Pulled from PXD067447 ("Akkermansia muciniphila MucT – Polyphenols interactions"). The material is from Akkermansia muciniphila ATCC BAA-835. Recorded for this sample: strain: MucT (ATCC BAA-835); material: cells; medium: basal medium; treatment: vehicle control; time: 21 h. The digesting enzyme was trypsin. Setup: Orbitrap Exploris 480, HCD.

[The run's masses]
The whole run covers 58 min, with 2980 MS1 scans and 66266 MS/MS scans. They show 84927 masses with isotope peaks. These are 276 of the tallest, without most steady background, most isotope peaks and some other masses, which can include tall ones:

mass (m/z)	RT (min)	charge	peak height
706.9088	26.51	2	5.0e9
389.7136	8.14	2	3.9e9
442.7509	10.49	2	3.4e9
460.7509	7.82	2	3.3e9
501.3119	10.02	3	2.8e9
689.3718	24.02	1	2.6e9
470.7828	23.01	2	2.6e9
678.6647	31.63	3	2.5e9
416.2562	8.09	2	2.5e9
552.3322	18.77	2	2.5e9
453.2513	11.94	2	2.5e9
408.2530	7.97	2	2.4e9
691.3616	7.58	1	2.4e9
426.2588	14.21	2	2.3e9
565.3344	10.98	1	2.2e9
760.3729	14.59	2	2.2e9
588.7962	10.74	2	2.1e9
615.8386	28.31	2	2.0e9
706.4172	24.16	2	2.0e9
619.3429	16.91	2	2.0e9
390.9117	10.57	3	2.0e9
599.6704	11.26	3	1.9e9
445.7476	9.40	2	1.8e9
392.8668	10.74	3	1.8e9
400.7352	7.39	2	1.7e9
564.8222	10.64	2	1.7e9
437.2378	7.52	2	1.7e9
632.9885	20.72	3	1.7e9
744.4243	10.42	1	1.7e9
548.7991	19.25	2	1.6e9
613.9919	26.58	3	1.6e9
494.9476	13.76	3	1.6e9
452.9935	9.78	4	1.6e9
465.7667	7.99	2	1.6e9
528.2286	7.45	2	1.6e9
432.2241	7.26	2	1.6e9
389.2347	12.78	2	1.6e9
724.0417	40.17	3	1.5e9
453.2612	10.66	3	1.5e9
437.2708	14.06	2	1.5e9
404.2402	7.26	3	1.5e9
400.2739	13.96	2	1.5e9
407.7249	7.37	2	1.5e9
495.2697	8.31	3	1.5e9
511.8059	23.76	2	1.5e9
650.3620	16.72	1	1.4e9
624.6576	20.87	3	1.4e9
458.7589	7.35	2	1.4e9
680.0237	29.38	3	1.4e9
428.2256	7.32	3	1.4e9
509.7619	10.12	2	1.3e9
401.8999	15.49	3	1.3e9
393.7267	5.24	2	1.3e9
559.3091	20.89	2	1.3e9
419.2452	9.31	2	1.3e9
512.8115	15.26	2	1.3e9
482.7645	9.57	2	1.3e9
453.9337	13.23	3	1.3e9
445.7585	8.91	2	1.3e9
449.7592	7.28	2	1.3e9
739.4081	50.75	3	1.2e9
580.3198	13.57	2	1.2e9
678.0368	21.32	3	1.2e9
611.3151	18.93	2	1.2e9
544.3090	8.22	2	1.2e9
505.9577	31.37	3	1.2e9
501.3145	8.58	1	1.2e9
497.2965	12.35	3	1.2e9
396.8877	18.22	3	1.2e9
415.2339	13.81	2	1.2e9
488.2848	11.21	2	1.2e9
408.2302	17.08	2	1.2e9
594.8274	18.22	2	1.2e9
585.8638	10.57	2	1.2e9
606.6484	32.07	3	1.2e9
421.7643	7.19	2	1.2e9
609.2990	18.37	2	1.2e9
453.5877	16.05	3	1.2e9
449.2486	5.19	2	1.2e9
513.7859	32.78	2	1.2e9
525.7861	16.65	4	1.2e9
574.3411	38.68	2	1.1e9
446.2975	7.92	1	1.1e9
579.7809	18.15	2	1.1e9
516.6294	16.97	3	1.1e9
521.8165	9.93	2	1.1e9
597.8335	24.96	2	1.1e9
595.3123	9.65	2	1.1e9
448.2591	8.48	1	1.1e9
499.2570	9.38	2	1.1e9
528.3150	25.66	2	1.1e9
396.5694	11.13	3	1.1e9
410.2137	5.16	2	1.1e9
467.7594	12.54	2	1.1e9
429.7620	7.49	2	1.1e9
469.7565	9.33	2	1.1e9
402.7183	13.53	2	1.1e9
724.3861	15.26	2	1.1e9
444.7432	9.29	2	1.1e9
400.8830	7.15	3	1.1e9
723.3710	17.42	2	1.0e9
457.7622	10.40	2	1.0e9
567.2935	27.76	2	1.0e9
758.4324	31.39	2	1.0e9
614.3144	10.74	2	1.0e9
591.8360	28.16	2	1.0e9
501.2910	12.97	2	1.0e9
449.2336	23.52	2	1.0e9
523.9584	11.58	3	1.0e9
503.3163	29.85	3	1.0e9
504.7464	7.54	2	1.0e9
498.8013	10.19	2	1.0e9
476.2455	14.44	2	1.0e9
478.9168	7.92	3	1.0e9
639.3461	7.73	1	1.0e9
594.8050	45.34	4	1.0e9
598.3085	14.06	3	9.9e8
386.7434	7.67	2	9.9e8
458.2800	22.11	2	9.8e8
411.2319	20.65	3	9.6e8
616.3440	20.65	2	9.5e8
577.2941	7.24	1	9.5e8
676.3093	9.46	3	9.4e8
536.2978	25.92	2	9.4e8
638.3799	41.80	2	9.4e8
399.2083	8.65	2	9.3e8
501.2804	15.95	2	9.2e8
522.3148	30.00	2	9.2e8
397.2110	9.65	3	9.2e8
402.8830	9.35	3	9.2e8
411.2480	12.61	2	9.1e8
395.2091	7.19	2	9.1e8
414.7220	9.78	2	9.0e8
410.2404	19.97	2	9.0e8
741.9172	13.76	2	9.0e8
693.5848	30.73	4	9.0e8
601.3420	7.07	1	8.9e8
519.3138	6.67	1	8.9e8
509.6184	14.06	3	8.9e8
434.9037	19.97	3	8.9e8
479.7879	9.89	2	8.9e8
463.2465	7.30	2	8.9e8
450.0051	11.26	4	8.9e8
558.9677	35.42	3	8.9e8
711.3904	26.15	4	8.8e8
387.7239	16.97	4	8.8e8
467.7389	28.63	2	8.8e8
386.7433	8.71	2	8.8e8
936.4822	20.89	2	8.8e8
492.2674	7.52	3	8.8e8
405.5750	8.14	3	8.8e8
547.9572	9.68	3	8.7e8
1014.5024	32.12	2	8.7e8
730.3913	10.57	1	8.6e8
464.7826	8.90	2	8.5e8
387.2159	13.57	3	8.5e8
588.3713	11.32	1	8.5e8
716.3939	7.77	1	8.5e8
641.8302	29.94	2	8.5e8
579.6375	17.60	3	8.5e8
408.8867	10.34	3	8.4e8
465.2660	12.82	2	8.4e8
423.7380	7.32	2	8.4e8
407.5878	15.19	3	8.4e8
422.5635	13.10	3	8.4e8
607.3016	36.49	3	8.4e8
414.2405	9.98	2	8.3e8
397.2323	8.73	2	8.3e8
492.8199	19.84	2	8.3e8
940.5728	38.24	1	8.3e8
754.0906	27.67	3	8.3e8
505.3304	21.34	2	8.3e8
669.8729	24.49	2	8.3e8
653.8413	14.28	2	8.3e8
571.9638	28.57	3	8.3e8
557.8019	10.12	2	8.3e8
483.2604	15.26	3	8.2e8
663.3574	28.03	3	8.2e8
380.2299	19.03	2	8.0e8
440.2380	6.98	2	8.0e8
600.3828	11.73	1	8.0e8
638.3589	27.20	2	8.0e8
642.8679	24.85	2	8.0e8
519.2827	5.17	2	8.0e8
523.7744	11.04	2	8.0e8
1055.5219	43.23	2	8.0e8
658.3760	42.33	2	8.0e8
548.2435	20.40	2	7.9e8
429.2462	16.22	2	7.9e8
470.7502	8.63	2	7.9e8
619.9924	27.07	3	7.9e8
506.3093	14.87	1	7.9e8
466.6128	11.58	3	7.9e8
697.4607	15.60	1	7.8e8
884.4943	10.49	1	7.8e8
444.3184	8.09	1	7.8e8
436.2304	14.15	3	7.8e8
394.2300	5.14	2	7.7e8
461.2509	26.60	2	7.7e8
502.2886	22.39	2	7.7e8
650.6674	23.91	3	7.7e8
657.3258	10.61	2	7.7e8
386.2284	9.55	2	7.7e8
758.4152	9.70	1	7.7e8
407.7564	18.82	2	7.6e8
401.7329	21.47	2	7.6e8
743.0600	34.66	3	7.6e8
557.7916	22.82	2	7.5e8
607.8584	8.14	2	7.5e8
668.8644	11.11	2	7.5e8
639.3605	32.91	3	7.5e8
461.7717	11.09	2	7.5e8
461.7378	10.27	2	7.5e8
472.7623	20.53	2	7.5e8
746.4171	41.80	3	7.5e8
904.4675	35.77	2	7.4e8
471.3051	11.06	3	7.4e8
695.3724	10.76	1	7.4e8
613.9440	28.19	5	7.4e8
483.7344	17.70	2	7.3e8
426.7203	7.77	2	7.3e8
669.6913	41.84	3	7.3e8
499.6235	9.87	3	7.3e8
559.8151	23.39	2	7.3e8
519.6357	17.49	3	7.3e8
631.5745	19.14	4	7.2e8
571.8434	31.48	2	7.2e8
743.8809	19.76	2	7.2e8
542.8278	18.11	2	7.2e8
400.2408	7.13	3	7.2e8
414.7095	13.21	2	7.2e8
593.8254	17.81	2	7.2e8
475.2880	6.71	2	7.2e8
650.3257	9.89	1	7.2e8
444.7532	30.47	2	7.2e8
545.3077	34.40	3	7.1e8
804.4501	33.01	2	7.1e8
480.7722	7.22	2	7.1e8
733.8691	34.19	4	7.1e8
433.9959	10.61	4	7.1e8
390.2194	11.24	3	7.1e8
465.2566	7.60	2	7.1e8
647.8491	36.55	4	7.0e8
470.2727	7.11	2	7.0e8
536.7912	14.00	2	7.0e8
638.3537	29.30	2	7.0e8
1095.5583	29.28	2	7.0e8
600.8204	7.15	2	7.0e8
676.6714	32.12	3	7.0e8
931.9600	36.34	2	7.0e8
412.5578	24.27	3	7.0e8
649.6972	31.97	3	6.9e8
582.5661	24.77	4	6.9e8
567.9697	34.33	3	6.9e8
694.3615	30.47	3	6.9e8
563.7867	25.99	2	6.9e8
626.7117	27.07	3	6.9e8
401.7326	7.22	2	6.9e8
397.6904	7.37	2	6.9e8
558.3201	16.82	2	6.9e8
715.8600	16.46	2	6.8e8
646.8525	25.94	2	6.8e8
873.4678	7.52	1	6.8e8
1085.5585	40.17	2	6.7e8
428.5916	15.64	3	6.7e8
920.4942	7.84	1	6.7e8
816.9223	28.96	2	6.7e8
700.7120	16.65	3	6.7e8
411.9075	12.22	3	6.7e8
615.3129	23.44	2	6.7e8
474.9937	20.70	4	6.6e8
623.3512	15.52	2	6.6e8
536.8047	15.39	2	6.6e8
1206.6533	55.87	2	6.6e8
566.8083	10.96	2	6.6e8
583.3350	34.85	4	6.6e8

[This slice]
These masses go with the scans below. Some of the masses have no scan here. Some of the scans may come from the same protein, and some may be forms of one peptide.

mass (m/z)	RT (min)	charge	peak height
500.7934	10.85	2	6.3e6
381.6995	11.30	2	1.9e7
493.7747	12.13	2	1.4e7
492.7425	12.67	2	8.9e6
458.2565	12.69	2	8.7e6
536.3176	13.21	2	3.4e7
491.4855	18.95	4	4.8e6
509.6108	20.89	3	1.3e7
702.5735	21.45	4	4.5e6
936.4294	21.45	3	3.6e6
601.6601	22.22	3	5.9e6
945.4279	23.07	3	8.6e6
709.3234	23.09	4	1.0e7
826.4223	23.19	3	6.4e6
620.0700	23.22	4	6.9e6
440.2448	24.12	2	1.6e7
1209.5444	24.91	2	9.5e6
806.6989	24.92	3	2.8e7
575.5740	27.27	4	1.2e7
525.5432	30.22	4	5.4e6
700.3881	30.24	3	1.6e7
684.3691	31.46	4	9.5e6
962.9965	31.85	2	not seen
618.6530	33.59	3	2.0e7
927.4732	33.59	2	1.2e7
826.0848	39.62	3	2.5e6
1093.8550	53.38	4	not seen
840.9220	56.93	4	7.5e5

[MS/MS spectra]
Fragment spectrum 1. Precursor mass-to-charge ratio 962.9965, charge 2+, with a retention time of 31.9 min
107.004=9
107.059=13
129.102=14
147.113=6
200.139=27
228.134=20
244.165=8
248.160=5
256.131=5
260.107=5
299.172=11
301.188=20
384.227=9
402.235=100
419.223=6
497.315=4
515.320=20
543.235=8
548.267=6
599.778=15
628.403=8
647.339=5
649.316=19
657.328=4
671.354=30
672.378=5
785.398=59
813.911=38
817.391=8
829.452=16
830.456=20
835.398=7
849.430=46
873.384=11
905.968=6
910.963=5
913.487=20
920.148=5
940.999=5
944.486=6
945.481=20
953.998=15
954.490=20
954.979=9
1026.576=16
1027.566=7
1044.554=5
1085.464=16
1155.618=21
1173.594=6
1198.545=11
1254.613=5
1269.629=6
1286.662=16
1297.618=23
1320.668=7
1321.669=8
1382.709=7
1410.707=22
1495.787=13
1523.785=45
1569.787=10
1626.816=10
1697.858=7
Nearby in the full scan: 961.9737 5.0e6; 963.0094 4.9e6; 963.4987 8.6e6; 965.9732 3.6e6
Annotation: 147.113 = y1+ | 244.165 = y2+ | 301.188 = y3+ | 671.354 = y6+ | 785.398 = y7+ | 913.487 = y8+ | 1026.576 = y9+ | 1155.618 = y10+ | 1286.662 = y11+ | 1569.787 = y13+ | 1626.816 = y14+ | 813.911 = y14++ | 1697.858 = y15+ | 849.430 = y15++ | 905.968 = y16++ | 228.134 = b2+ | 299.172 = b3+ | 129.102 = y1-H2O+ | 1269.629 = y11-NH3+ | 200.139 = a2+
What it could be:
1) NIAGPWMELKNPC(+71.04)VGPK [0.70]
2) anything else [0.30]
Protein: Beta-glucanase (Amuc_0697, B2UPZ9), if the peptide is right

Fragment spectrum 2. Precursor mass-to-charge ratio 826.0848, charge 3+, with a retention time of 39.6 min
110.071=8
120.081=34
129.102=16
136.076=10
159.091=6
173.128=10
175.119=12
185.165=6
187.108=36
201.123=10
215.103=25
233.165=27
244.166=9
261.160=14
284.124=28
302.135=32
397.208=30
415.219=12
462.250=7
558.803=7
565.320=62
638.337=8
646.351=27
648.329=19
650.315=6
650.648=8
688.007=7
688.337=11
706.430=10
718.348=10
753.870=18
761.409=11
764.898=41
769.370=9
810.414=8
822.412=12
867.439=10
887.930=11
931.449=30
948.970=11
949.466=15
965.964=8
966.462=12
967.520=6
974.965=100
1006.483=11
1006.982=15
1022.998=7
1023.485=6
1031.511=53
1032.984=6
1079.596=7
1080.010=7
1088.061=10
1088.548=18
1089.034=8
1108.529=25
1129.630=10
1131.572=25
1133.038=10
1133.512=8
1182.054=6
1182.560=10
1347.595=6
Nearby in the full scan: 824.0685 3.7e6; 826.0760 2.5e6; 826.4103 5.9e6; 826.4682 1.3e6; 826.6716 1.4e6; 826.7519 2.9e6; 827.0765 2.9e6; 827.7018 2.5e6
Annotation: 175.119 = y1+ | 646.351 = y6+ | 1129.630 = y10+ | 565.320 = y10++ | 764.898 = y13++ | 822.412 = y14++ | 887.930 = y15++ | 931.449 = y16++ | 974.965 = y17++ | 1031.511 = y18++ | 1088.061 = y19++ | 1131.572 = y20++ | 215.103 = b2+ | 302.135 = b3+ | 415.219 = b4+ | 1347.595 = b12+ | 965.964 = y17-H2O++ | 966.462 = y17-NH3++ | 1022.998 = y18-NH3++ | 284.124 = b3-H2O+ | 397.208 = b4-H2O+ | 187.108 = a2+ | 173.128 = SL-CO internal | 201.123 = SL internal | 110.071 = Imm-H | 120.081 = Imm-F
What it could be:
1) DVSLLSSMDHFDVRLDSPSLSR [0.90]
Protein: non-specific serine/threonine protein kinase (Amuc_1421, B2UKX1)

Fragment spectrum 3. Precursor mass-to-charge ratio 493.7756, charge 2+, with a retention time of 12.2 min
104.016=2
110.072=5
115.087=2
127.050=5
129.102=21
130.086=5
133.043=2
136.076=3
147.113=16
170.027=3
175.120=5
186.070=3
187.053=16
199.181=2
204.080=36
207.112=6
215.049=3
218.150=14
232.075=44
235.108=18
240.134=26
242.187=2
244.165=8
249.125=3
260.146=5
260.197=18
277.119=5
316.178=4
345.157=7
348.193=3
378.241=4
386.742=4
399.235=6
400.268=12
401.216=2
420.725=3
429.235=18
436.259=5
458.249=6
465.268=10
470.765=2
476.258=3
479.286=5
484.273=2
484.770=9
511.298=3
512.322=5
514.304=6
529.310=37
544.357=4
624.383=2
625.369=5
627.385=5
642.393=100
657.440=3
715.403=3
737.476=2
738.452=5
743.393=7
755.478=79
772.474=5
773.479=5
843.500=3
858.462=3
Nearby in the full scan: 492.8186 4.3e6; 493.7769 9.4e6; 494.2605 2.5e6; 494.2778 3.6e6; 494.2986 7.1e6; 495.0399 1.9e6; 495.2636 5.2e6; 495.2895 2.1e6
Annotation: 147.113 = y1+ | 244.165 = y2+ | 400.268 = y3+ | 529.310 = y4+ | 642.393 = y5+ | 755.478 = y6+ | 378.241 = y6++ | 465.268 = y7++ | 232.075 = b2+ | 345.157 = b3+ | 458.249 = b4+ | 743.393 = b6+ | 420.725 = b7++ | 129.102 = y1-H2O+ | 130.086 = y1-NH3+ | 511.298 = y4-H2O+ | 624.383 = y5-H2O+ | 625.369 = y5-NH3+ | 737.476 = y6-H2O+ | 738.452 = y6-NH3+ | 204.080 = a2+ | 484.770 = p-H2O++ | 399.235 = LER internal | 512.322 = ILER internal
What it could be:
1) GC(+71.04)ILERPK [0.90]
Protein: Beta-glucanase (Amuc_0697, B2UPZ9)

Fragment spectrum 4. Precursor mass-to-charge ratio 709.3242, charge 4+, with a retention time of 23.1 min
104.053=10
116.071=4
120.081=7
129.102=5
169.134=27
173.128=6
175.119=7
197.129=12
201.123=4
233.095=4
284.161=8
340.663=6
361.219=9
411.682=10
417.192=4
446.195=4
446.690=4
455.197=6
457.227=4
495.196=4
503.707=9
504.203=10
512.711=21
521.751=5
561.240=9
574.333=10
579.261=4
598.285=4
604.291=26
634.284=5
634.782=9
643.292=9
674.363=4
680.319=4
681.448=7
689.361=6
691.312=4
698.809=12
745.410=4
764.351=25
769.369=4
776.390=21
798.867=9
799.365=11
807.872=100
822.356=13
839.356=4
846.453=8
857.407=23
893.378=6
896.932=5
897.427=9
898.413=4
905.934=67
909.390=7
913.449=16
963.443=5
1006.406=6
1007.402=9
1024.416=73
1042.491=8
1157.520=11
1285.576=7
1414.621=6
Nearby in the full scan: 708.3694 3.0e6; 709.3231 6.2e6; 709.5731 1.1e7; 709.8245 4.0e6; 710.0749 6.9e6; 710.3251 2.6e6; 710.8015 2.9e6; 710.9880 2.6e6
Annotation: 175.119 = y1+ | 361.219 = y3+ | 574.333 = y5+ | 689.361 = y6+ | 776.390 = y7+ | 913.449 = y8+ | 457.227 = y8++ | 1042.491 = y9+ | 521.751 = y9++ | 1157.520 = y10+ | 579.261 = y10++ | 1285.576 = y11+ | 643.292 = y11++ | 1414.621 = y12+ | 764.351 = y13++ | 807.872 = y14++ | 857.407 = y15++ | 905.934 = y16++ | 604.291 = y16+++ | 963.443 = y17++ | 417.192 = b3+ | 561.240 = b5+ | 822.356 = b7+ | 411.682 = b7++ | 909.390 = b8+ | 455.197 = b8++ | 1024.416 = b9+ | 512.711 = b9++ | 634.284 = y11-H2O++ | 634.782 = y11-NH3++ | 698.809 = y12-H2O++ | 798.867 = y14-H2O++ | 799.365 = y14-NH3++ | 896.932 = y16-H2O++ | 897.427 = y16-NH3++ | 446.195 = b8-H2O++ | 1006.406 = b9-H2O+ | 503.707 = b9-H2O++ | 504.203 = b9-NH3++ | 233.095 = a2+ | 169.134 = PV-CO internal | 173.128 = SL-CO internal | 197.129 = PV internal | 201.123 = SL internal | 284.161 = PVS internal | 104.053 = Imm-M | 120.081 = Imm-F
What it could be:
1) MERSGFNSDPVSLEQDEHSDNVSVR [0.99]
Protein: non-specific serine/threonine protein kinase (Amuc_1421, B2UKX1)

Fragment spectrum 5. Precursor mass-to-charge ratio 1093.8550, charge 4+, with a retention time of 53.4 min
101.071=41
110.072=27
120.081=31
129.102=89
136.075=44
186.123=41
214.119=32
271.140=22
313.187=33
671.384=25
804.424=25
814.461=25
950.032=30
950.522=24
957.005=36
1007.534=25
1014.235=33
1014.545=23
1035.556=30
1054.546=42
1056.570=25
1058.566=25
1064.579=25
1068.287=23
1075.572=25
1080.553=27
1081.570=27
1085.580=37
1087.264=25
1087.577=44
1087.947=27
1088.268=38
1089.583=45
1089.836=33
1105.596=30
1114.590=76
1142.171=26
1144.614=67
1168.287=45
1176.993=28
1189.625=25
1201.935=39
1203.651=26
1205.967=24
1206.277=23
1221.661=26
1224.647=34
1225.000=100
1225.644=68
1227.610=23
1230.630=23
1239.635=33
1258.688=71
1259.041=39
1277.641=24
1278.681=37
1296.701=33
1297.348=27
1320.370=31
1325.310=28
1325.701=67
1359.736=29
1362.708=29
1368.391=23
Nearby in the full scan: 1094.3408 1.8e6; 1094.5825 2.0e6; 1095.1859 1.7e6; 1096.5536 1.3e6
Annotation: no ion series assigned
What it could be: no reliable match

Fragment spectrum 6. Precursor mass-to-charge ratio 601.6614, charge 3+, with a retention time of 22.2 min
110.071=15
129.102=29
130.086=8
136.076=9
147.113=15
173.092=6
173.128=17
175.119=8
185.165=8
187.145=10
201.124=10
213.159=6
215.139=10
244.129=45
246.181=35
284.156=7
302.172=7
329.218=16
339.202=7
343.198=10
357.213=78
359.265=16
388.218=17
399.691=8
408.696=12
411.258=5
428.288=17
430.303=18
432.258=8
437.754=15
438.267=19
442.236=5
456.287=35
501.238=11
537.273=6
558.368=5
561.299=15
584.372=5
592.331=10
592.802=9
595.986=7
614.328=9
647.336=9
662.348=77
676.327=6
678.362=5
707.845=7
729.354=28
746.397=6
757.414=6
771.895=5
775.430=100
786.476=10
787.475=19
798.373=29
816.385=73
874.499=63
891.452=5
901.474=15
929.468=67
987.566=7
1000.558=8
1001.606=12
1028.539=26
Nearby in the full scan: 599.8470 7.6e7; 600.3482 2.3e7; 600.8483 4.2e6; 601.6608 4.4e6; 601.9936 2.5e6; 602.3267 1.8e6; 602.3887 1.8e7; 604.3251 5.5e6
Annotation: 147.113 = y1+ | 432.258 = y3+ | 561.299 = y4+ | 662.348 = y5+ | 775.430 = y6+ | 388.218 = y6++ | 874.499 = y7+ | 437.754 = y7++ | 501.238 = b4+ | 614.328 = b5+ | 729.354 = b6+ | 816.385 = b7+ | 408.696 = b7++ | 929.468 = b8+ | 1028.539 = b9+ | 129.102 = y1-H2O+ | 130.086 = y1-NH3+ | 757.414 = y6-H2O+ | 798.373 = b7-H2O+ | 399.691 = b7-H2O++ | 901.474 = a8+ | 595.986 = p-NH3+++ | 173.128 = SI-CO internal | 185.165 = IV-CO internal | 187.145 = LT-CO internal | 201.124 = SI internal | 213.159 = IV internal | 215.139 = LT internal
What it could be:
1) NRTEIDSIVLTEREK [0.99]
Protein: non-specific serine/threonine protein kinase (Amuc_1421, B2UKX1)

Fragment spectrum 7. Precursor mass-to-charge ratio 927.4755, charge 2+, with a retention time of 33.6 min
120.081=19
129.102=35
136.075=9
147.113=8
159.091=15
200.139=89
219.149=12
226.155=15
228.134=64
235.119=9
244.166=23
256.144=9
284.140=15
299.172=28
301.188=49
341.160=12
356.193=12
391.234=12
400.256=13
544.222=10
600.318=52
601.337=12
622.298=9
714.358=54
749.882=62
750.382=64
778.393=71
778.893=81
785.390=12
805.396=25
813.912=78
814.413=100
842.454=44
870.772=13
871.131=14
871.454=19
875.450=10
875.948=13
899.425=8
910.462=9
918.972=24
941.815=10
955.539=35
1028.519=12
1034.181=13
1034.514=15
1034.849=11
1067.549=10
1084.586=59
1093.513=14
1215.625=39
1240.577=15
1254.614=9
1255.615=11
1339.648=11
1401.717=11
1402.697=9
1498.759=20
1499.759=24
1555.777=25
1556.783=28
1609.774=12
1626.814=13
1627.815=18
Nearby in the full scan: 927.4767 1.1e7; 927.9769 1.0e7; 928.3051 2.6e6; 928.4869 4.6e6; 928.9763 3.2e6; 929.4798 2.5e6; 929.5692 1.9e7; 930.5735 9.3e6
Annotation: 147.113 = y1+ | 244.166 = y2+ | 301.188 = y3+ | 400.256 = y4+ | 600.318 = y6+ | 714.358 = y7+ | 842.454 = y8+ | 955.539 = y9+ | 1084.586 = y10+ | 1215.625 = y11+ | 1498.759 = y13+ | 749.882 = y13++ | 1555.777 = y14+ | 778.393 = y14++ | 1626.814 = y15+ | 813.912 = y15++ | 228.134 = b2+ | 299.172 = b3+ | 356.193 = b4+ | 129.102 = y1-H2O+ | 226.155 = y2-H2O+ | 1067.549 = y10-NH3+ | 1609.774 = y15-NH3+ | 805.396 = y15-NH3++ | 622.298 = b6-NH3+ | 200.139 = a2+ | 256.144 = PW-CO internal | 284.140 = PW internal | 341.160 = GPW internal | 544.222 = PWME internal | 159.091 = Imm-W | 750.382 = y13++ iso1 | 778.893 = y14++ iso1 | 814.413 = y15++ iso1 | 1499.759 = y13+ iso1 | 1556.783 = y14+ iso1 | 1627.815 = y15+ iso1
What it could be:
1) NIAGPWMELKNPCVGPK [0.99]
Protein: Beta-glucanase (Amuc_0697, B2UPZ9)

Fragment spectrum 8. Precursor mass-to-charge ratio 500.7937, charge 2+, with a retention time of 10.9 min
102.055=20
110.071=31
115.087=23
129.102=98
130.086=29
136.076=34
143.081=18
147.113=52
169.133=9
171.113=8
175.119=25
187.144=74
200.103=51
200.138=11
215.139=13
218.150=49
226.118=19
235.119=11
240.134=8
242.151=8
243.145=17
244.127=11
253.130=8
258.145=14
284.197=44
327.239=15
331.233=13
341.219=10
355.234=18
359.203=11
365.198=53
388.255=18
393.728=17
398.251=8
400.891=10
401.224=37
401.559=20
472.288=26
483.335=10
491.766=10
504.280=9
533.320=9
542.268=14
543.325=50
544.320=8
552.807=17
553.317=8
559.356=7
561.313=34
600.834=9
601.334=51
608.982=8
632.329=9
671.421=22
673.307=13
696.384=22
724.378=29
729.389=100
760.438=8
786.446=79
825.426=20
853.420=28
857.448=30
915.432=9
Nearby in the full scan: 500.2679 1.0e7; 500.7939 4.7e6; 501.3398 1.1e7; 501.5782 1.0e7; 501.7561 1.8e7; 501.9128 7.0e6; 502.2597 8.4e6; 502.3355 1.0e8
Annotation: 175.119 = y1+ | 359.203 = y3+ | 472.288 = y4+ | 543.325 = y5+ | 671.421 = y6+ | 786.446 = y7+ | 393.728 = y7++ | 215.139 = b2+ | 187.144 = a2+
What it could be:
1) TIDKALSPR [0.99]
Protein: non-specific serine/threonine protein kinase (Amuc_1421, B2UKX1)
Probable co-eluting peptide: AAGAPQESLR, 2+, precursor 500.27. Ions: 143.081 = b2+ | 200.103 = b3+ | 504.280 = y4+ | 729.389 = y6+ | 857.448 = y8+

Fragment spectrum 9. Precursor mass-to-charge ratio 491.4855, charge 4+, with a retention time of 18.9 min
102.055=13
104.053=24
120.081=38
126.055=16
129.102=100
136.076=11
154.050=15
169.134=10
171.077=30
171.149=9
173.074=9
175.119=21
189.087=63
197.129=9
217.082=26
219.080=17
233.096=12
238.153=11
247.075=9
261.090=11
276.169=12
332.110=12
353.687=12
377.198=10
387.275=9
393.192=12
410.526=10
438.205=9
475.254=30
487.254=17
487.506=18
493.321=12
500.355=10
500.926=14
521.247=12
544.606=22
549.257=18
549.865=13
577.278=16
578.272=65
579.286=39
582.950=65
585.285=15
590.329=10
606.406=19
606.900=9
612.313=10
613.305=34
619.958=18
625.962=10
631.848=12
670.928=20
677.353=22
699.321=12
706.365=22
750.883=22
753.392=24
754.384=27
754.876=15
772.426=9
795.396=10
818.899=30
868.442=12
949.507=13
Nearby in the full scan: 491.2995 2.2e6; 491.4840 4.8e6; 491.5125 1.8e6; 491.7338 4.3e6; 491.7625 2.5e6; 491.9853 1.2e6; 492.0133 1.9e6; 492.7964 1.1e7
Annotation: 175.119 = y1+ | 393.192 = y3+ | 521.247 = y4+ | 578.272 = y5+ | 706.365 = y6+ | 353.687 = y6++ | 549.257 = y9++ | 613.305 = y10++ | 677.353 = y11++ | 750.883 = y12++ | 500.926 = y12+++ | 544.606 = y13+++ | 582.950 = y14+++ | 625.962 = y15+++ | 217.082 = b2+ | 332.110 = b3+ | 189.087 = a2+ | 219.080 = MS internal | 247.075 = DM internal | 102.055 = Imm-E | 104.053 = Imm-M | 120.081 = Imm-F
What it could be:
1) SEDMFKKDFEKGQMSR [0.90]
Protein: Beta-glucanase (Amuc_0697, B2UPZ9)
Probable co-eluting peptide: AHGATFNNPCPVYDAKTR, 4+, precursor 491.24. Ions: 276.169 = y2+ | 590.329 = y5+ | 699.321 = b7+ | 753.392 = y6+ | 949.507 = y8+

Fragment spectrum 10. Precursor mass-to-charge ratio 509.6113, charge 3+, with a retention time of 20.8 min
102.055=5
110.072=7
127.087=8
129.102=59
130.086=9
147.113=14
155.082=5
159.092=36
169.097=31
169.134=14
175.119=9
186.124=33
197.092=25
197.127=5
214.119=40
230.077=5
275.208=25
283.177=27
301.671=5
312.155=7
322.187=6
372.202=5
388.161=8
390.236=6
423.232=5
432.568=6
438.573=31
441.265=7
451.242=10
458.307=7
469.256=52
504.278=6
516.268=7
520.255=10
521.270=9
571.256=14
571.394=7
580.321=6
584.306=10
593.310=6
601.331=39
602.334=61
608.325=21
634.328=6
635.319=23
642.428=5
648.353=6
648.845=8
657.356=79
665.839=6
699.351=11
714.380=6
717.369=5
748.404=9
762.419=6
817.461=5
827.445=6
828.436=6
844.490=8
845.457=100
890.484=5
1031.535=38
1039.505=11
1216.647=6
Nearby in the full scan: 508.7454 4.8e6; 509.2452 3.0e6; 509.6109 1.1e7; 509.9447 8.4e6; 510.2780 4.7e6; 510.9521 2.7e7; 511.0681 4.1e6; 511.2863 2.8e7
Annotation: 147.113 = y1+ | 275.208 = y2+ | 390.236 = y3+ | 635.319 = y5+ | 748.404 = y6+ | 845.457 = y7+ | 423.232 = y7++ | 1031.535 = y8+ | 516.268 = y8++ | 580.321 = y9++ | 1216.647 = y10+ | 657.356 = y11++ | 438.573 = y11+++ | 714.380 = y12++ | 214.119 = b2+ | 129.102 = y1-H2O+ | 130.086 = y1-NH3+ | 827.445 = y7-H2O+ | 828.436 = y7-NH3+ | 648.353 = y11-H2O++ | 648.845 = y11-NH3++ | 197.092 = b2-NH3+ | 186.124 = a2+ | 283.177 = a3+ | 127.087 = PG-CO internal | 155.082 = PG internal | 372.202 = GKW internal | 469.256 = PGKW internal | 571.256 = PLNMD internal | 699.351 = PLNMDK internal | 159.092 = Imm-W
What it could be:
1) VNPGKWPLNMDKK [0.99]
Protein: Beta-glucanase (Amuc_0697, B2UPZ9)
Probable co-eluting peptide: SSSDALVLAR, 2+, precursor 509.78. Ions: 175.119 = y1+ | 458.307 = y4+ | 571.394 = y5+ | 642.428 = y6+ | 844.490 = y8+

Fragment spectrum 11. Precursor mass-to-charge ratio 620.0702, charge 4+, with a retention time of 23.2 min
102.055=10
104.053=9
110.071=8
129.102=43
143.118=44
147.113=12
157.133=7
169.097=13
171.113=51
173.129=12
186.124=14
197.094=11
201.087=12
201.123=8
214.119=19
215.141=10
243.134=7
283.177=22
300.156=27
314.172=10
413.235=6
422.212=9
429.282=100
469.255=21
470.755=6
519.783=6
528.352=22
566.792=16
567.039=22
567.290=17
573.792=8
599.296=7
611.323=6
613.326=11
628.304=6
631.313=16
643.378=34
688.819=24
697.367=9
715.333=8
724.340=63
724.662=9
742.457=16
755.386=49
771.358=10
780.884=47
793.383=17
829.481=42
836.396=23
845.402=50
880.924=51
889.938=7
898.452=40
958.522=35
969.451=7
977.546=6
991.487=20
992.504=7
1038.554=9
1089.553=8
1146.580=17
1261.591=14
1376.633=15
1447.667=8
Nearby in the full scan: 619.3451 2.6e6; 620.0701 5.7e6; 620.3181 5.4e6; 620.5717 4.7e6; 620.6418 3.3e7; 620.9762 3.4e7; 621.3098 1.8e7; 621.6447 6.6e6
Relative to scan 10, this peptide measures about 950.44 Da heavier. Shared peaks include scan 10's b2+ and y1+. Moved by the same mass, divided by the ion's charge: scan 10's y7++ to 898.452 (y15++ here), y8++ to 991.487 (y16++ here), y11+++ to 755.386 (y19+++ here).
Annotation: 147.113 = y1+ | 969.451 = y8+ | 613.326 = y10++ | 793.383 = y13++ | 898.452 = y15++ | 599.296 = y15+++ | 991.487 = y16++ | 755.386 = y19+++ | 566.792 = y19++++ | 214.119 = b2+ | 129.102 = y1-H2O+ | 889.938 = y15-NH3++ | 197.094 = b2-NH3+ | 186.124 = a2+ | 283.177 = a3+ | 102.055 = Imm-E | 104.053 = Imm-M | 567.039 = y19++++ iso1 | 567.290 = y19++++ iso2
What it could be:
1) VNPGKWPLNMDKKDQTTEFTK [0.90]
Protein: a variant or close relative of Beta-glucanase (Amuc_0697, B2UPZ9)
Probable co-eluting peptide: VAELADDGMESVDVPGKK, 3+, precursor 620.64. Ions: 171.113 = b2+ | 300.156 = b3+ | 429.282 = y4+ | 528.352 = y5+ | 643.378 = y6+ | 771.358 = b8+ | 829.481 = y8+ | 958.522 = y9+ | 1146.580 = y11+ | 1376.633 = y13+ | 1447.667 = y14+

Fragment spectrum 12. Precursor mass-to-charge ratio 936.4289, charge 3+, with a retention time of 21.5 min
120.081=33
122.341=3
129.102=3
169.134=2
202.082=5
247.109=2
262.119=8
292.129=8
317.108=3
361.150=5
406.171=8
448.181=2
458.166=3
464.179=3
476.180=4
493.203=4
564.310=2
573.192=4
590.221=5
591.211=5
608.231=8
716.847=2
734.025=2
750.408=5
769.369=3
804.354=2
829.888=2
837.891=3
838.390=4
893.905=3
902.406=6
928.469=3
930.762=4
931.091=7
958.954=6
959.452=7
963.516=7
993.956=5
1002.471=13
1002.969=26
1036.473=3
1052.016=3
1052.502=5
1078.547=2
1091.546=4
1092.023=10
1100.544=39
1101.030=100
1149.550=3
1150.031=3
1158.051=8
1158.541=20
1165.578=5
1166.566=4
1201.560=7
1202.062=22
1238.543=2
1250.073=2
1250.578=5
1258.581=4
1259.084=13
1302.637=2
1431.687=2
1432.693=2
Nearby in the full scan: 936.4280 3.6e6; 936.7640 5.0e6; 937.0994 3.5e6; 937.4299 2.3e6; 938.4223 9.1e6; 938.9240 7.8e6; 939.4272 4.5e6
Annotation: 564.310 = y5+ | 750.408 = y7+ | 963.516 = y9+ | 1078.547 = y10+ | 1165.578 = y11+ | 1302.637 = y12+ | 1431.687 = y13+ | 837.891 = y15++ | 902.406 = y16++ | 958.954 = y17++ | 1002.471 = y18++ | 1052.016 = y19++ | 1100.544 = y20++ | 1158.051 = y21++ | 1201.560 = y22++ | 1258.581 = y23++ | 292.129 = b3+ | 406.171 = b4+ | 493.203 = b5+ | 608.231 = b6+ | 804.354 = b8+ | 129.102 = y1-H2O+ | 893.905 = y16-NH3++ | 993.956 = y18-NH3++ | 1092.023 = y20-NH3++ | 1149.550 = y21-NH3++ | 1250.073 = y23-NH3++ | 476.180 = b5-NH3+ | 590.221 = b6-H2O+ | 591.211 = b6-NH3+ | 930.762 = p-NH3+++ | 202.082 = NS internal | 262.119 = FN internal | 317.108 = NSD internal | 464.179 = FNSD internal | 120.081 = Imm-F | 838.390 = y15++ iso1 | 931.091 = p-NH3+++ iso1 | 959.452 = y17++ iso1 | 1002.969 = y18++ iso1 | 1250.578 = y23-NH3++ iso1 | 1432.693 = y13+ iso1
What it could be:
1) SGFNSDPVSLEQDEHSDNVSVRSSSK [0.99]
Protein: non-specific serine/threonine protein kinase (Amuc_1421, B2UKX1)

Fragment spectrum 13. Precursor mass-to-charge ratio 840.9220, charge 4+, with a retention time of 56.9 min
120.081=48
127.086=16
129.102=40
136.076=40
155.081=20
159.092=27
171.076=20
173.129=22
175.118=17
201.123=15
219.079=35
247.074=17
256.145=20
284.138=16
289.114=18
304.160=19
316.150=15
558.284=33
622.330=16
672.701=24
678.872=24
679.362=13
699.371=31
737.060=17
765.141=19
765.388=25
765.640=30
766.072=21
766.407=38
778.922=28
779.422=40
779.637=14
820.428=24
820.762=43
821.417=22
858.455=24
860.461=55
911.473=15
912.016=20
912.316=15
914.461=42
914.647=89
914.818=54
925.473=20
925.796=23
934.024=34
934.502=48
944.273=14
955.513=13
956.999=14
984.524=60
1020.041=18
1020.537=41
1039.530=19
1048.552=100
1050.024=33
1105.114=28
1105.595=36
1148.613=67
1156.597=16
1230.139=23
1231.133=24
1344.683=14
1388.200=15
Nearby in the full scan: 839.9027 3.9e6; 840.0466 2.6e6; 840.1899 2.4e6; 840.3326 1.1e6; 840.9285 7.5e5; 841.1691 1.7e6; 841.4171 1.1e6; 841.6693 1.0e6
Annotation: 175.118 = y1+ | 304.160 = y2+ | 911.473 = y8+ | 558.284 = y10++ | 622.330 = y11++ | 678.872 = y12++ | 778.922 = y14++ | 860.461 = y15++ | 984.524 = y17++ | 1020.041 = y18++ | 1048.552 = y19++ | 699.371 = y19+++ | 737.060 = y20+++ | 1148.613 = y21++ | 766.072 = y21+++ | 1230.139 = y22++ | 820.428 = y22+++ | 925.473 = y25+++ | 765.141 = y27++++ | 247.074 = b2+ | 1039.530 = y19-H2O++ | 219.079 = a2+ | 127.086 = GP-CO internal | 155.081 = GP internal | 173.129 = SL-CO internal | 201.123 = SL internal | 256.145 = PW-CO internal | 284.138 = PW internal | 316.150 = SDL internal | 120.081 = Imm-F | 136.076 = Imm-Y | 159.092 = Imm-W | 765.388 = y27++++ iso1 | 765.640 = y27++++ iso2 | 766.407 = y21+++ iso1 | 779.422 = y14++ iso1 | 820.762 = y22+++ iso1 | 1020.537 = y18++ iso1
What it could be:
1) DMGPWSDLYSLGATFYSLLKGFAPPRGEER [0.90]
Protein: non-specific serine/threonine protein kinase (Amuc_1421, B2UKX1)

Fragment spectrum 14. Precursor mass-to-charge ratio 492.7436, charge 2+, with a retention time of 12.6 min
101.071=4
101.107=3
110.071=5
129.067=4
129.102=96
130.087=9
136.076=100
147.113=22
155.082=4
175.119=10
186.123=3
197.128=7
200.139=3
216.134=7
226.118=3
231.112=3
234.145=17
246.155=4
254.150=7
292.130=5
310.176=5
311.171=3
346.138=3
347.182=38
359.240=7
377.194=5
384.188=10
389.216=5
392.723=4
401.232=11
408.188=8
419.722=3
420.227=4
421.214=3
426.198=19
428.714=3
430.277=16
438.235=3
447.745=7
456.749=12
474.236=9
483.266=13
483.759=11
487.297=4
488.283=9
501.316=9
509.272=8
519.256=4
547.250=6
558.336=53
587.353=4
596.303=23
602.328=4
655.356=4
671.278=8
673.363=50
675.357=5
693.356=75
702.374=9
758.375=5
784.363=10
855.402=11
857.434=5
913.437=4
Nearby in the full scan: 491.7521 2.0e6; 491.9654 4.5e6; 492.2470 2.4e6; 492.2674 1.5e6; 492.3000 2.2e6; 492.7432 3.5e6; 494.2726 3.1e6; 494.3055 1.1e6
Annotation: 147.113 = y1+ | 310.176 = y2+ | 438.235 = y3+ | 509.272 = y4+ | 596.303 = y5+ | 693.356 = y6+ | 347.182 = y6++ | 428.714 = y7++ | 913.437 = y8+ | 129.067 = b2+ | 292.130 = b3+ | 547.250 = b6+ | 129.102 = y1-H2O+ | 130.087 = y1-NH3+ | 420.227 = y3-H2O+ | 101.071 = a2+ | 519.256 = a6+ | 384.188 = PSAQ internal | 101.107 = Imm-K | 136.076 = Imm-Y
What it could be:
1) AGYPSAQYK [0.99]
Protein: non-specific serine/threonine protein kinase (Amuc_1421, B2UKX1)

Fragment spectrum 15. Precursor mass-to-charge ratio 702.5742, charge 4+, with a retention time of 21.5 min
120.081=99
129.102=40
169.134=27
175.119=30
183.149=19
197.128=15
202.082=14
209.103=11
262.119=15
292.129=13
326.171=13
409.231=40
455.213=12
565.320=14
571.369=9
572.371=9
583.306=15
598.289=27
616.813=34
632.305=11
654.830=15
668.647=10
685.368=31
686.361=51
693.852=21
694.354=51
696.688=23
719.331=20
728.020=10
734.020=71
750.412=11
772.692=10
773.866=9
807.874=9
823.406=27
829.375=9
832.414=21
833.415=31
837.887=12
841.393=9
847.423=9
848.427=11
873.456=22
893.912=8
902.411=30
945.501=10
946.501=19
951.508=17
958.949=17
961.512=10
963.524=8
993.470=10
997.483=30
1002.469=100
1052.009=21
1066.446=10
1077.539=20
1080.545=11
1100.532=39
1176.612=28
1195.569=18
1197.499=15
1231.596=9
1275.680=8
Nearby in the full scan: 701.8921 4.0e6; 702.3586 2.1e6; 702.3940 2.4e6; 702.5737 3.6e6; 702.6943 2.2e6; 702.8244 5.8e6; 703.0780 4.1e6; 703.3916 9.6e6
The same neutral mass as scan 12, at another charge and at about the same time. Recurring here: that scan's y7+, y9+, y15++, y16++, y17++, y18++, y19++ and y20++.
Annotation: 750.412 = y7+ | 963.524 = y9+ | 773.866 = y14++ | 837.887 = y15++ | 902.411 = y16++ | 958.949 = y17++ | 1002.469 = y18++ | 668.647 = y18+++ | 1052.009 = y19++ | 1100.532 = y20++ | 734.020 = y20+++ | 292.129 = b3+ | 129.102 = y1-H2O+ | 945.501 = y9-H2O+ | 946.501 = y9-NH3+ | 829.375 = y15-NH3++ | 893.912 = y16-NH3++ | 993.470 = y18-H2O++ | 120.081 = Imm-F
What it could be:
1) SGFNSDPVSLEQDEHSDNVSVRSSSK [0.90]
Protein: non-specific serine/threonine protein kinase (Amuc_1421, B2UKX1)
Probable co-eluting peptide: KVVMIISPDSTGR, 2+, precursor 701.89. Ions: 175.119 = y1+ | 571.369 = b5+ | 632.305 = y6+ | 719.331 = y7+ | 832.414 = y8+

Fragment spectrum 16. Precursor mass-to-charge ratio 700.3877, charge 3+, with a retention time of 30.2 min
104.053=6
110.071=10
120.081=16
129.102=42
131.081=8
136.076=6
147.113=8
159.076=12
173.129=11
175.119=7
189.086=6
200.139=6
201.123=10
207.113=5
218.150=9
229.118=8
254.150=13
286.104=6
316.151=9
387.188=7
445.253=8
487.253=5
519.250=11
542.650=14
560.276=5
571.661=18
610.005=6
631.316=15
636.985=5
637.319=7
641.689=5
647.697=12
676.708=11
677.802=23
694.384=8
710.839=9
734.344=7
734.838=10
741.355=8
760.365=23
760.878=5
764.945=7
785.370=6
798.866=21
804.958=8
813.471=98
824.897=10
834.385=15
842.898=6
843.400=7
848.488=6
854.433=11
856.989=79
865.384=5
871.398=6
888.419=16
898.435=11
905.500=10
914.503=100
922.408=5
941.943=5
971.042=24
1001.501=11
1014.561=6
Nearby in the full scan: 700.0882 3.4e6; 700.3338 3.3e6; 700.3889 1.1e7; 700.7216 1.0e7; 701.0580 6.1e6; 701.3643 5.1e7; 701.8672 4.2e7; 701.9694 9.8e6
Annotation: 175.119 = y1+ | 764.945 = y13++ | 813.471 = y14++ | 856.989 = y15++ | 914.503 = y16++ | 610.005 = y16+++ | 971.042 = y17++ | 647.697 = y17+++ | 1014.561 = y18++ | 676.708 = y18+++ | 159.076 = b2+ | 387.188 = b4+ | 804.958 = y14-NH3++ | 905.500 = y16-H2O++ | 254.150 = b3-H2O+ | 131.081 = a2+ | 694.384 = p-H2O+++ | 173.129 = SL-CO internal | 201.123 = SL internal | 229.118 = LD internal | 316.151 = SLD internal
What it could be:
1) ASLDSPENSKLRELLIASR [0.90]
Protein: non-specific serine/threonine protein kinase (Amuc_1421, B2UKX1)
Probable co-eluting peptide: RFRYANNDMADLEAKLQEADAAGAR, 4+, precursor 699.84. Ions: 445.253 = y5+ | 560.276 = y6+ | 631.316 = y7+ | 760.365 = y8+ | 888.419 = y9+ | 1001.501 = y10+

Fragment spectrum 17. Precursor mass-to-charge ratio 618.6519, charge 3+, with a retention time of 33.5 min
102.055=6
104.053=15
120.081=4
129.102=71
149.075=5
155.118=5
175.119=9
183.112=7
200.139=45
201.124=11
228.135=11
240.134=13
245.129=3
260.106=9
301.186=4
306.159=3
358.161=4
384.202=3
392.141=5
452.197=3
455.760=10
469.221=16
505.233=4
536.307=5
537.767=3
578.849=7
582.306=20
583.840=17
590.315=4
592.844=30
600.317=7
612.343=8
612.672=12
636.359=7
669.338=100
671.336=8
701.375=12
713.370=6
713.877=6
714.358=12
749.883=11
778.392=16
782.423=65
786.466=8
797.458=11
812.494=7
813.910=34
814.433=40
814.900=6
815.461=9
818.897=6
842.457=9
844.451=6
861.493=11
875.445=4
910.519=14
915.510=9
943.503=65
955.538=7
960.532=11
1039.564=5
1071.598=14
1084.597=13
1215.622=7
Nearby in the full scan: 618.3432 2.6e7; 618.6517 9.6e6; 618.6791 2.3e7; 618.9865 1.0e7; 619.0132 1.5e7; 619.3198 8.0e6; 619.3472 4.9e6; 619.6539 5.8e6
Same neutral mass as scan 7, in a different charge state and at about the same time. Recurring here: scan 7's y6+, y7+, y8+, y9+, y11+, y13++, y14++ and y15++.
Annotation: 301.186 = y3+ | 600.317 = y6+ | 714.358 = y7+ | 842.457 = y8+ | 955.538 = y9+ | 1215.622 = y11+ | 749.883 = y13++ | 778.392 = y14++ | 813.910 = y15++ | 228.135 = b2+ | 129.102 = y1-H2O+ | 200.139 = a2+ | 102.055 = Imm-E | 104.053 = Imm-M
What it could be:
1) NIAGPWMELKNPCVGPK [0.99]
Protein: Beta-glucanase (Amuc_0697, B2UPZ9)
Probable co-eluting peptide: MQVRVSLEKLSLYMR, 3+, precursor 618.34. Ions: 175.119 = y1+ | 260.106 = b2+ | 306.159 = y2+ | 469.221 = y3+ | 582.306 = y4+ | 669.338 = y5+ | 701.375 = b6+ | 782.423 = y6+ | 910.519 = y7+ | 943.503 = b8+ | 1039.564 = y8+ | 1071.598 = b9+

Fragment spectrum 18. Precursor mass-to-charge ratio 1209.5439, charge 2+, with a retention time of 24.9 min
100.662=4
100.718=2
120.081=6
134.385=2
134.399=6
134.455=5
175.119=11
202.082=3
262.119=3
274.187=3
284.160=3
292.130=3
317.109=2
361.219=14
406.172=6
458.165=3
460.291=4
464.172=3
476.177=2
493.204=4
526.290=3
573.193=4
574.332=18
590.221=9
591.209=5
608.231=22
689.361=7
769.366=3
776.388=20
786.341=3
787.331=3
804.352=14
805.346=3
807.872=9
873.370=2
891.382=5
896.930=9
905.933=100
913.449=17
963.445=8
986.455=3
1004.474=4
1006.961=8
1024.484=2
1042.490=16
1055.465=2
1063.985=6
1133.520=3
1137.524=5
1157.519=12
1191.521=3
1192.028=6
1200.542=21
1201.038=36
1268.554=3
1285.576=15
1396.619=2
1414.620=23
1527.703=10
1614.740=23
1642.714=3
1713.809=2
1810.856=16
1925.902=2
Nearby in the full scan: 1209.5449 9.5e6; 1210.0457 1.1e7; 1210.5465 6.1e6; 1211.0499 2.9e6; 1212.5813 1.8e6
Relative to scan 12, the neutral mass is about 389.19 Da lighter. Shared peaks include that scan's b3+, b4+, b5+, b6+ and b8+. Shifted by that mass: that scan's y5+ to 175.119 (y1+ here), y7+ to 361.219 (y3+ here), y9+ to 574.332 (y5+ here), y10+ to 689.361 (y6+ here), y11+ to 776.388 (y7+ here).
Annotation: 175.119 = y1+ | 274.187 = y2+ | 361.219 = y3+ | 460.291 = y4+ | 574.332 = y5+ | 689.361 = y6+ | 776.388 = y7+ | 913.449 = y8+ | 1042.490 = y9+ | 1157.519 = y10+ | 1285.576 = y11+ | 1414.620 = y12+ | 1527.703 = y13+ | 1614.740 = y14+ | 807.872 = y14++ | 1713.809 = y15+ | 1810.856 = y16+ | 905.933 = y16++ | 963.445 = y17++ | 1006.961 = y18++ | 1063.985 = y19++ | 1137.524 = y20++ | 292.130 = b3+ | 406.172 = b4+ | 493.204 = b5+ | 608.231 = b6+ | 804.352 = b8+ | 891.382 = b9+ | 1004.474 = b10+ | 1133.520 = b11+ | 1024.484 = y9-H2O+ | 1268.554 = y11-NH3+ | 1396.619 = y12-H2O+ | 896.930 = y16-H2O++ | 1055.465 = y19-NH3++ | 476.177 = b5-NH3+ | 590.221 = b6-H2O+ | 591.209 = b6-NH3+ | 786.341 = b8-H2O+ | 787.331 = b8-NH3+ | 873.370 = b9-H2O+ | 986.455 = b10-H2O+ | 1200.542 = p-H2O++ | 1201.038 = p-NH3++ | 202.082 = NS internal | 262.119 = FN internal | 284.160 = PVS internal | 317.109 = NSD internal | 526.290 = PVSLE internal | 120.081 = Imm-F
What it could be:
1) SGFNSDPVSLEQDEHSDNVSVR [0.99]
Protein: non-specific serine/threonine protein kinase (Amuc_1421, B2UKX1)

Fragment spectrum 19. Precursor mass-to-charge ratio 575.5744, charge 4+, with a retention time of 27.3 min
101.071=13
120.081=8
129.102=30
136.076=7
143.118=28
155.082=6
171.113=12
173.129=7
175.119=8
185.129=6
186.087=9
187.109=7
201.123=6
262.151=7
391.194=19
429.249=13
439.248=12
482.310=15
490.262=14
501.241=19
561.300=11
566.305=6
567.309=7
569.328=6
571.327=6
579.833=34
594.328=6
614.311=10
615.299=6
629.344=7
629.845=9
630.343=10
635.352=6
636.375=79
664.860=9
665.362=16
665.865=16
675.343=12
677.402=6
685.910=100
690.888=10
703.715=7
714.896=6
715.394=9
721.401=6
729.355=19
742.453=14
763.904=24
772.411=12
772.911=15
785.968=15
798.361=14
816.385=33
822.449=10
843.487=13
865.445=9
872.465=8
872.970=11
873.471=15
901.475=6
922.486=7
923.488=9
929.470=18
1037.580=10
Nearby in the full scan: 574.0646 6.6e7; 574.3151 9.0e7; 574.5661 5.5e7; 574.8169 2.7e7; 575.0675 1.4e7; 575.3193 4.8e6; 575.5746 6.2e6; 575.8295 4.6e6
Relative to scan 6, the neutral mass is about 496.31 Da heavier. The peaks in common include that scan's b4+, b6+, b7+ and b8+. Moved by the same mass, divided by the ion's charge: that scan's y6++ to 636.375 (y10++ here), y7++ to 685.910 (y11++ here).
Annotation: 175.119 = y1+ | 579.833 = y9++ | 636.375 = y10++ | 685.910 = y11++ | 742.453 = y12++ | 785.968 = y13++ | 843.487 = y14++ | 501.241 = b4+ | 729.355 = b6+ | 816.385 = b7+ | 929.470 = b8+ | 677.402 = y11-NH3++ | 901.475 = a8+ | 173.129 = SI-CO internal | 201.123 = SI internal | 101.071 = Imm-Q
What it could be:
1) NRTEIDSIVLTEREKVQLR [0.90]
Protein: non-specific serine/threonine protein kinase (Amuc_1421, B2UKX1)
Probable co-eluting peptide: LAVMRDGNKIAELDVNAVESR, 4+, precursor 575.81. Ions: 185.129 = b2+ | 262.151 = y2+ | 391.194 = y3+ | 490.262 = y4+ | 561.300 = y5+ | 675.343 = y6+

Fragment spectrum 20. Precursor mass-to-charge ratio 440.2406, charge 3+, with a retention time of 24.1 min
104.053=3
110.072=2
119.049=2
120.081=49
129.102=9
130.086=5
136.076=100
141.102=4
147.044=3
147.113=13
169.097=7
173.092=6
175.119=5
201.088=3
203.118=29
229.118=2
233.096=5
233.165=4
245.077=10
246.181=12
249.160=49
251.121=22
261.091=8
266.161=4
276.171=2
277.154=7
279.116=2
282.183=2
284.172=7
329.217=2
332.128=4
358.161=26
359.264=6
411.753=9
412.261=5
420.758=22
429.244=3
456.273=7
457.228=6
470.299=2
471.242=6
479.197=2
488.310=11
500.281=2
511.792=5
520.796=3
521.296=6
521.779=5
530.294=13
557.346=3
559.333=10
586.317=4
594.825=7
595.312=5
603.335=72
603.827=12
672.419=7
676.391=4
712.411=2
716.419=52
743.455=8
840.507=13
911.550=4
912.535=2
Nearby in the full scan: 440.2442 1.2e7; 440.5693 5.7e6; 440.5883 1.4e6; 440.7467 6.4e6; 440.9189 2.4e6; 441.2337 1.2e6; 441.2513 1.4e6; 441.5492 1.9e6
Annotation: 147.113 = y1+ | 284.172 = y2+ | 559.333 = y4+ | 672.419 = y5+ | 743.455 = y6+ | 840.507 = y7+ | 420.758 = y7++ | 911.550 = y8+ | 456.273 = y8++ | 520.796 = y9++ | 586.317 = y10++ | 279.116 = b2+ | 479.197 = b4+ | 129.102 = y1-H2O+ | 130.086 = y1-NH3+ | 266.161 = y2-H2O+ | 511.792 = y9-H2O++ | 251.121 = a2+ | 282.183 = PAI internal | 332.128 = MEA internal | 557.346 = PAIFK internal | 104.053 = Imm-M | 110.072 = Imm-H | 120.081 = Imm-F
What it could be:
1) FMEAPAIFKHK [0.99]
Protein: Beta-glucanase (Amuc_0697, B2UPZ9)
Probable co-eluting peptide: YLDELVK, 2+, precursor 440.25. Ions: 246.181 = y2+ | 277.154 = b2+ | 359.264 = y3+ | 488.310 = y4+ | 603.335 = y5+ | 716.419 = y6+

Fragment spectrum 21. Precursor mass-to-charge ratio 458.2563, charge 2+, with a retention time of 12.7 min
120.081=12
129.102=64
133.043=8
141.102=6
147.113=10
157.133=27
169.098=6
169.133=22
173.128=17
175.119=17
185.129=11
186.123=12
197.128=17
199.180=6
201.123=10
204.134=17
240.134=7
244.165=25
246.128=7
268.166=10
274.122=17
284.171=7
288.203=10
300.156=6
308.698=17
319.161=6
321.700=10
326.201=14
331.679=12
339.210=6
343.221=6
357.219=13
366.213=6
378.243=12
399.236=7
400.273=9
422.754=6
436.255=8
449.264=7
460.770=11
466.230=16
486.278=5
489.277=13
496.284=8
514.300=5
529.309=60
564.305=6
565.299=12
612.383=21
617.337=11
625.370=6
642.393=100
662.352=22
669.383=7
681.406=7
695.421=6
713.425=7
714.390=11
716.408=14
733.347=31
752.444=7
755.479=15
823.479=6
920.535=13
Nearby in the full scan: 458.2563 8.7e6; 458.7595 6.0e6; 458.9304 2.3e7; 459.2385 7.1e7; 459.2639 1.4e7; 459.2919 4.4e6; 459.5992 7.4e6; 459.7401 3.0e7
Against scan 3, the neutral mass is about 71.04 Da lighter. The peaks in common include that scan's y1+, y2+, y4+, y5+, y6+ and y6++. Moved by the same mass: that scan's b3+ to 274.122.
Annotation: 147.113 = y1+ | 244.165 = y2+ | 529.309 = y4+ | 642.393 = y5+ | 321.700 = y5++ | 755.479 = y6+ | 378.243 = y6++ | 274.122 = b3+ | 129.102 = y1-H2O+ | 625.370 = y5-NH3+ | 133.043 = a2+ | 246.128 = a3+ | 399.236 = LER internal | 496.284 = LERP internal
What it could be:
1) GCILERPK [0.90]
Protein: Beta-glucanase (Amuc_0697, B2UPZ9)
Probable co-eluting peptide: VIRDKTPVFDGK, 3+, precursor 458.93. Ions: 204.134 = y2+ | 319.161 = y3+ | 466.230 = y4+ | 565.299 = y5+ | 612.383 = b5+ | 662.352 = y6+

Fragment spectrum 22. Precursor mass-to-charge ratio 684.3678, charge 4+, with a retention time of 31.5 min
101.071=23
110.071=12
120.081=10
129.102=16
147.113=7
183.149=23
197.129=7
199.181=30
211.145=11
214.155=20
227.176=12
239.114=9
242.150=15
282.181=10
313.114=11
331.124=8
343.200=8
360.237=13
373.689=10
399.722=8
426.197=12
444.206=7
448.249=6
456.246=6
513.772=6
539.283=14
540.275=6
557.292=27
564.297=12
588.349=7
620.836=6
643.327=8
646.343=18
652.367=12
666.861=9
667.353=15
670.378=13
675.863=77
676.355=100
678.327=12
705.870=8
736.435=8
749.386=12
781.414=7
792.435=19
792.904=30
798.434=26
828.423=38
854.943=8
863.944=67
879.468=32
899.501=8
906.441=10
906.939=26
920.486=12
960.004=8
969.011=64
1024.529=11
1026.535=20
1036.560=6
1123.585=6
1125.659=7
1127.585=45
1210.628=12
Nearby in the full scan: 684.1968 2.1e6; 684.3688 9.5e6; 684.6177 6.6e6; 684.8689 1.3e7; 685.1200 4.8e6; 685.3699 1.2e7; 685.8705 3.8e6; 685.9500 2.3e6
Annotation: 147.113 = y1+ | 736.435 = y6+ | 899.501 = y7+ | 1036.560 = y8+ | 1123.585 = y9+ | 1210.628 = y10+ | 705.870 = y12++ | 749.386 = y13++ | 792.904 = y14++ | 828.423 = y15++ | 863.944 = y16++ | 920.486 = y17++ | 969.011 = y18++ | 646.343 = y18+++ | 227.176 = b2+ | 456.246 = b4+ | 557.292 = b5+ | 670.378 = b6+ | 798.434 = b7+ | 129.102 = y1-H2O+ | 854.943 = y16-H2O++ | 960.004 = y18-H2O++ | 1024.529 = y19-NH3++ | 539.283 = b5-H2O+ | 652.367 = b6-H2O+ | 781.414 = b7-NH3+ | 199.181 = a2+ | 183.149 = PL-CO internal | 211.145 = PL internal | 214.155 = IQ-CO internal | 242.150 = IQ internal | 282.181 = PLA internal | 313.114 = NDT-H2O internal | 331.124 = NDT internal | 343.200 = TIQ internal | 444.206 = INDT internal | 101.071 = Imm-Q | 110.071 = Imm-H | 120.081 = Imm-F
What it could be:
1) LINDTIQPLAASSSLSSHYSKNFLK [0.99]
Protein: non-specific serine/threonine protein kinase (Amuc_1421, B2UKX1)

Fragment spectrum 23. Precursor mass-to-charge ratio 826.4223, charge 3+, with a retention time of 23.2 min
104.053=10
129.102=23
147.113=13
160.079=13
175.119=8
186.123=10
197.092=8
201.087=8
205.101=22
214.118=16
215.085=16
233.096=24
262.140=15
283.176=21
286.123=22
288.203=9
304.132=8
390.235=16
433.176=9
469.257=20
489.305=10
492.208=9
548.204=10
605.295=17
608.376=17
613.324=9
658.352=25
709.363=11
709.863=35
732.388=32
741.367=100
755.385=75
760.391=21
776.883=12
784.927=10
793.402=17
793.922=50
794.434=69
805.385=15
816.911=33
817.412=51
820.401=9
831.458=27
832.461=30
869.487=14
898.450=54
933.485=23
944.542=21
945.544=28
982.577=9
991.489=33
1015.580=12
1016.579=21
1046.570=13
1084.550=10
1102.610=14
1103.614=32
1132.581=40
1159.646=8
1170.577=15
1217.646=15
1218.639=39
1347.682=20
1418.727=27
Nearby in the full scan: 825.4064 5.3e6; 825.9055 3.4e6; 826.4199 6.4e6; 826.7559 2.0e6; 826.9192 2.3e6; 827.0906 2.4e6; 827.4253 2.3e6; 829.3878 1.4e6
The same neutral mass as scan 11, in a different charge state and at about the same time. The peaks in common include scan 11's b2+, y1+, y10++, y15++, y16++ and y19+++.
Annotation: 147.113 = y1+ | 613.324 = y10++ | 898.450 = y15++ | 991.489 = y16++ | 1132.581 = y19++ | 755.385 = y19+++ | 793.402 = y20+++ | 214.118 = b2+ | 129.102 = y1-H2O+ | 197.092 = b2-NH3+ | 186.123 = a2+ | 283.176 = a3+ | 104.053 = Imm-M
What it could be:
1) VNPGKWPLNMDKKDQTTEFTK [0.90]
Protein: a variant or close relative of Beta-glucanase (Amuc_0697, B2UPZ9)
Probable co-eluting peptide: MTAEDSALVNEVKDK, 2+, precursor 825.41. Ions: 233.096 = b2+ | 262.140 = y2+ | 304.132 = b3+ | 390.235 = y3+ | 433.176 = b4+ | 489.305 = y4+ | 548.204 = b5+ | 732.388 = y6+ | 831.458 = y7+ | 944.542 = y8+ | 1015.580 = y9+ | 1102.610 = y10+

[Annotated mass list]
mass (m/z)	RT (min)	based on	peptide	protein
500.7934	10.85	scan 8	TIDKALSPR	non-specific serine/threonine protein kinase (B2UKX1)
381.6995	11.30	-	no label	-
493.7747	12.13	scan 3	GC(+71.04)ILERPK	Beta-glucanase (B2UPZ9)
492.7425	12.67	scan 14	AGYPSAQYK	non-specific serine/threonine protein kinase (B2UKX1)
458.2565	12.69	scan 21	GCILERPK	Beta-glucanase (B2UPZ9)
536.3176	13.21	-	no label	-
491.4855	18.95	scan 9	SEDMFKKDFEKGQMSR	Beta-glucanase (B2UPZ9)
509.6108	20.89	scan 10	VNPGKWPLNMDKK	Beta-glucanase (B2UPZ9)
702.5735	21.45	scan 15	SGFNSDPVSLEQDEHSDNVSVRSSSK	non-specific serine/threonine protein kinase (B2UKX1)
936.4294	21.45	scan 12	SGFNSDPVSLEQDEHSDNVSVRSSSK	non-specific serine/threonine protein kinase (B2UKX1)
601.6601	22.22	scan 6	NRTEIDSIVLTEREK	non-specific serine/threonine protein kinase (B2UKX1)
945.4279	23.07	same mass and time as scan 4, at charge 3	MERSGFNSDPVSLEQDEHSDNVSVR	non-specific serine/threonine protein kinase (B2UKX1)
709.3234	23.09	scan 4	MERSGFNSDPVSLEQDEHSDNVSVR	non-specific serine/threonine protein kinase (B2UKX1)
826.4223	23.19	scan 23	VNPGKWPLNMDKKDQTTEFTK	a variant or close relative of Beta-glucanase (B2UPZ9)
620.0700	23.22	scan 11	VNPGKWPLNMDKKDQTTEFTK	a variant or close relative of Beta-glucanase (B2UPZ9)
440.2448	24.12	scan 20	FMEAPAIFKHK	Beta-glucanase (B2UPZ9)
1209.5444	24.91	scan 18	SGFNSDPVSLEQDEHSDNVSVR	non-specific serine/threonine protein kinase (B2UKX1)
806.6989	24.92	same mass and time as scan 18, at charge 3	SGFNSDPVSLEQDEHSDNVSVR	non-specific serine/threonine protein kinase (B2UKX1)
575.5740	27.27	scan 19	NRTEIDSIVLTEREKVQLR	non-specific serine/threonine protein kinase (B2UKX1)
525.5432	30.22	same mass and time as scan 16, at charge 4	ASLDSPENSKLRELLIASR	non-specific serine/threonine protein kinase (B2UKX1)
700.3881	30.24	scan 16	ASLDSPENSKLRELLIASR	non-specific serine/threonine protein kinase (B2UKX1)
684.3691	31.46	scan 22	LINDTIQPLAASSSLSSHYSKNFLK	non-specific serine/threonine protein kinase (B2UKX1)
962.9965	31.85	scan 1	NIAGPWMELKNPC(+71.04)VGPK (uncertain)	Beta-glucanase (B2UPZ9), if the peptide is right
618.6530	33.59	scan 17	NIAGPWMELKNPCVGPK	Beta-glucanase (B2UPZ9)
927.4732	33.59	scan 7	NIAGPWMELKNPCVGPK	Beta-glucanase (B2UPZ9)
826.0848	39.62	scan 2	DVSLLSSMDHFDVRLDSPSLSR	non-specific serine/threonine protein kinase (B2UKX1)
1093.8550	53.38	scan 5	no label	-
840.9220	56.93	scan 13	DMGPWSDLYSLGATFYSLLKGFAPPRGEER	non-specific serine/threonine protein kinase (B2UKX1)

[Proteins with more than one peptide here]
- Scans 2, 4, 6, 8, 12, 13, 14, 15, 16, 18, 19 and 22: 11 peptides of non-specific serine/threonine protein kinase (Amuc_1421, B2UKX1). These scans cover residues 1-29, 251-314, 430-451, 574-592, 595-613 and 618-626 of its 871 residues.
- Scans 3, 7, 9, 10, 11, 17, 20, 21 and 23: 6 peptides of Beta-glucanase (Amuc_0697, B2UPZ9) or of its close relatives. Scan 1 may belong here too.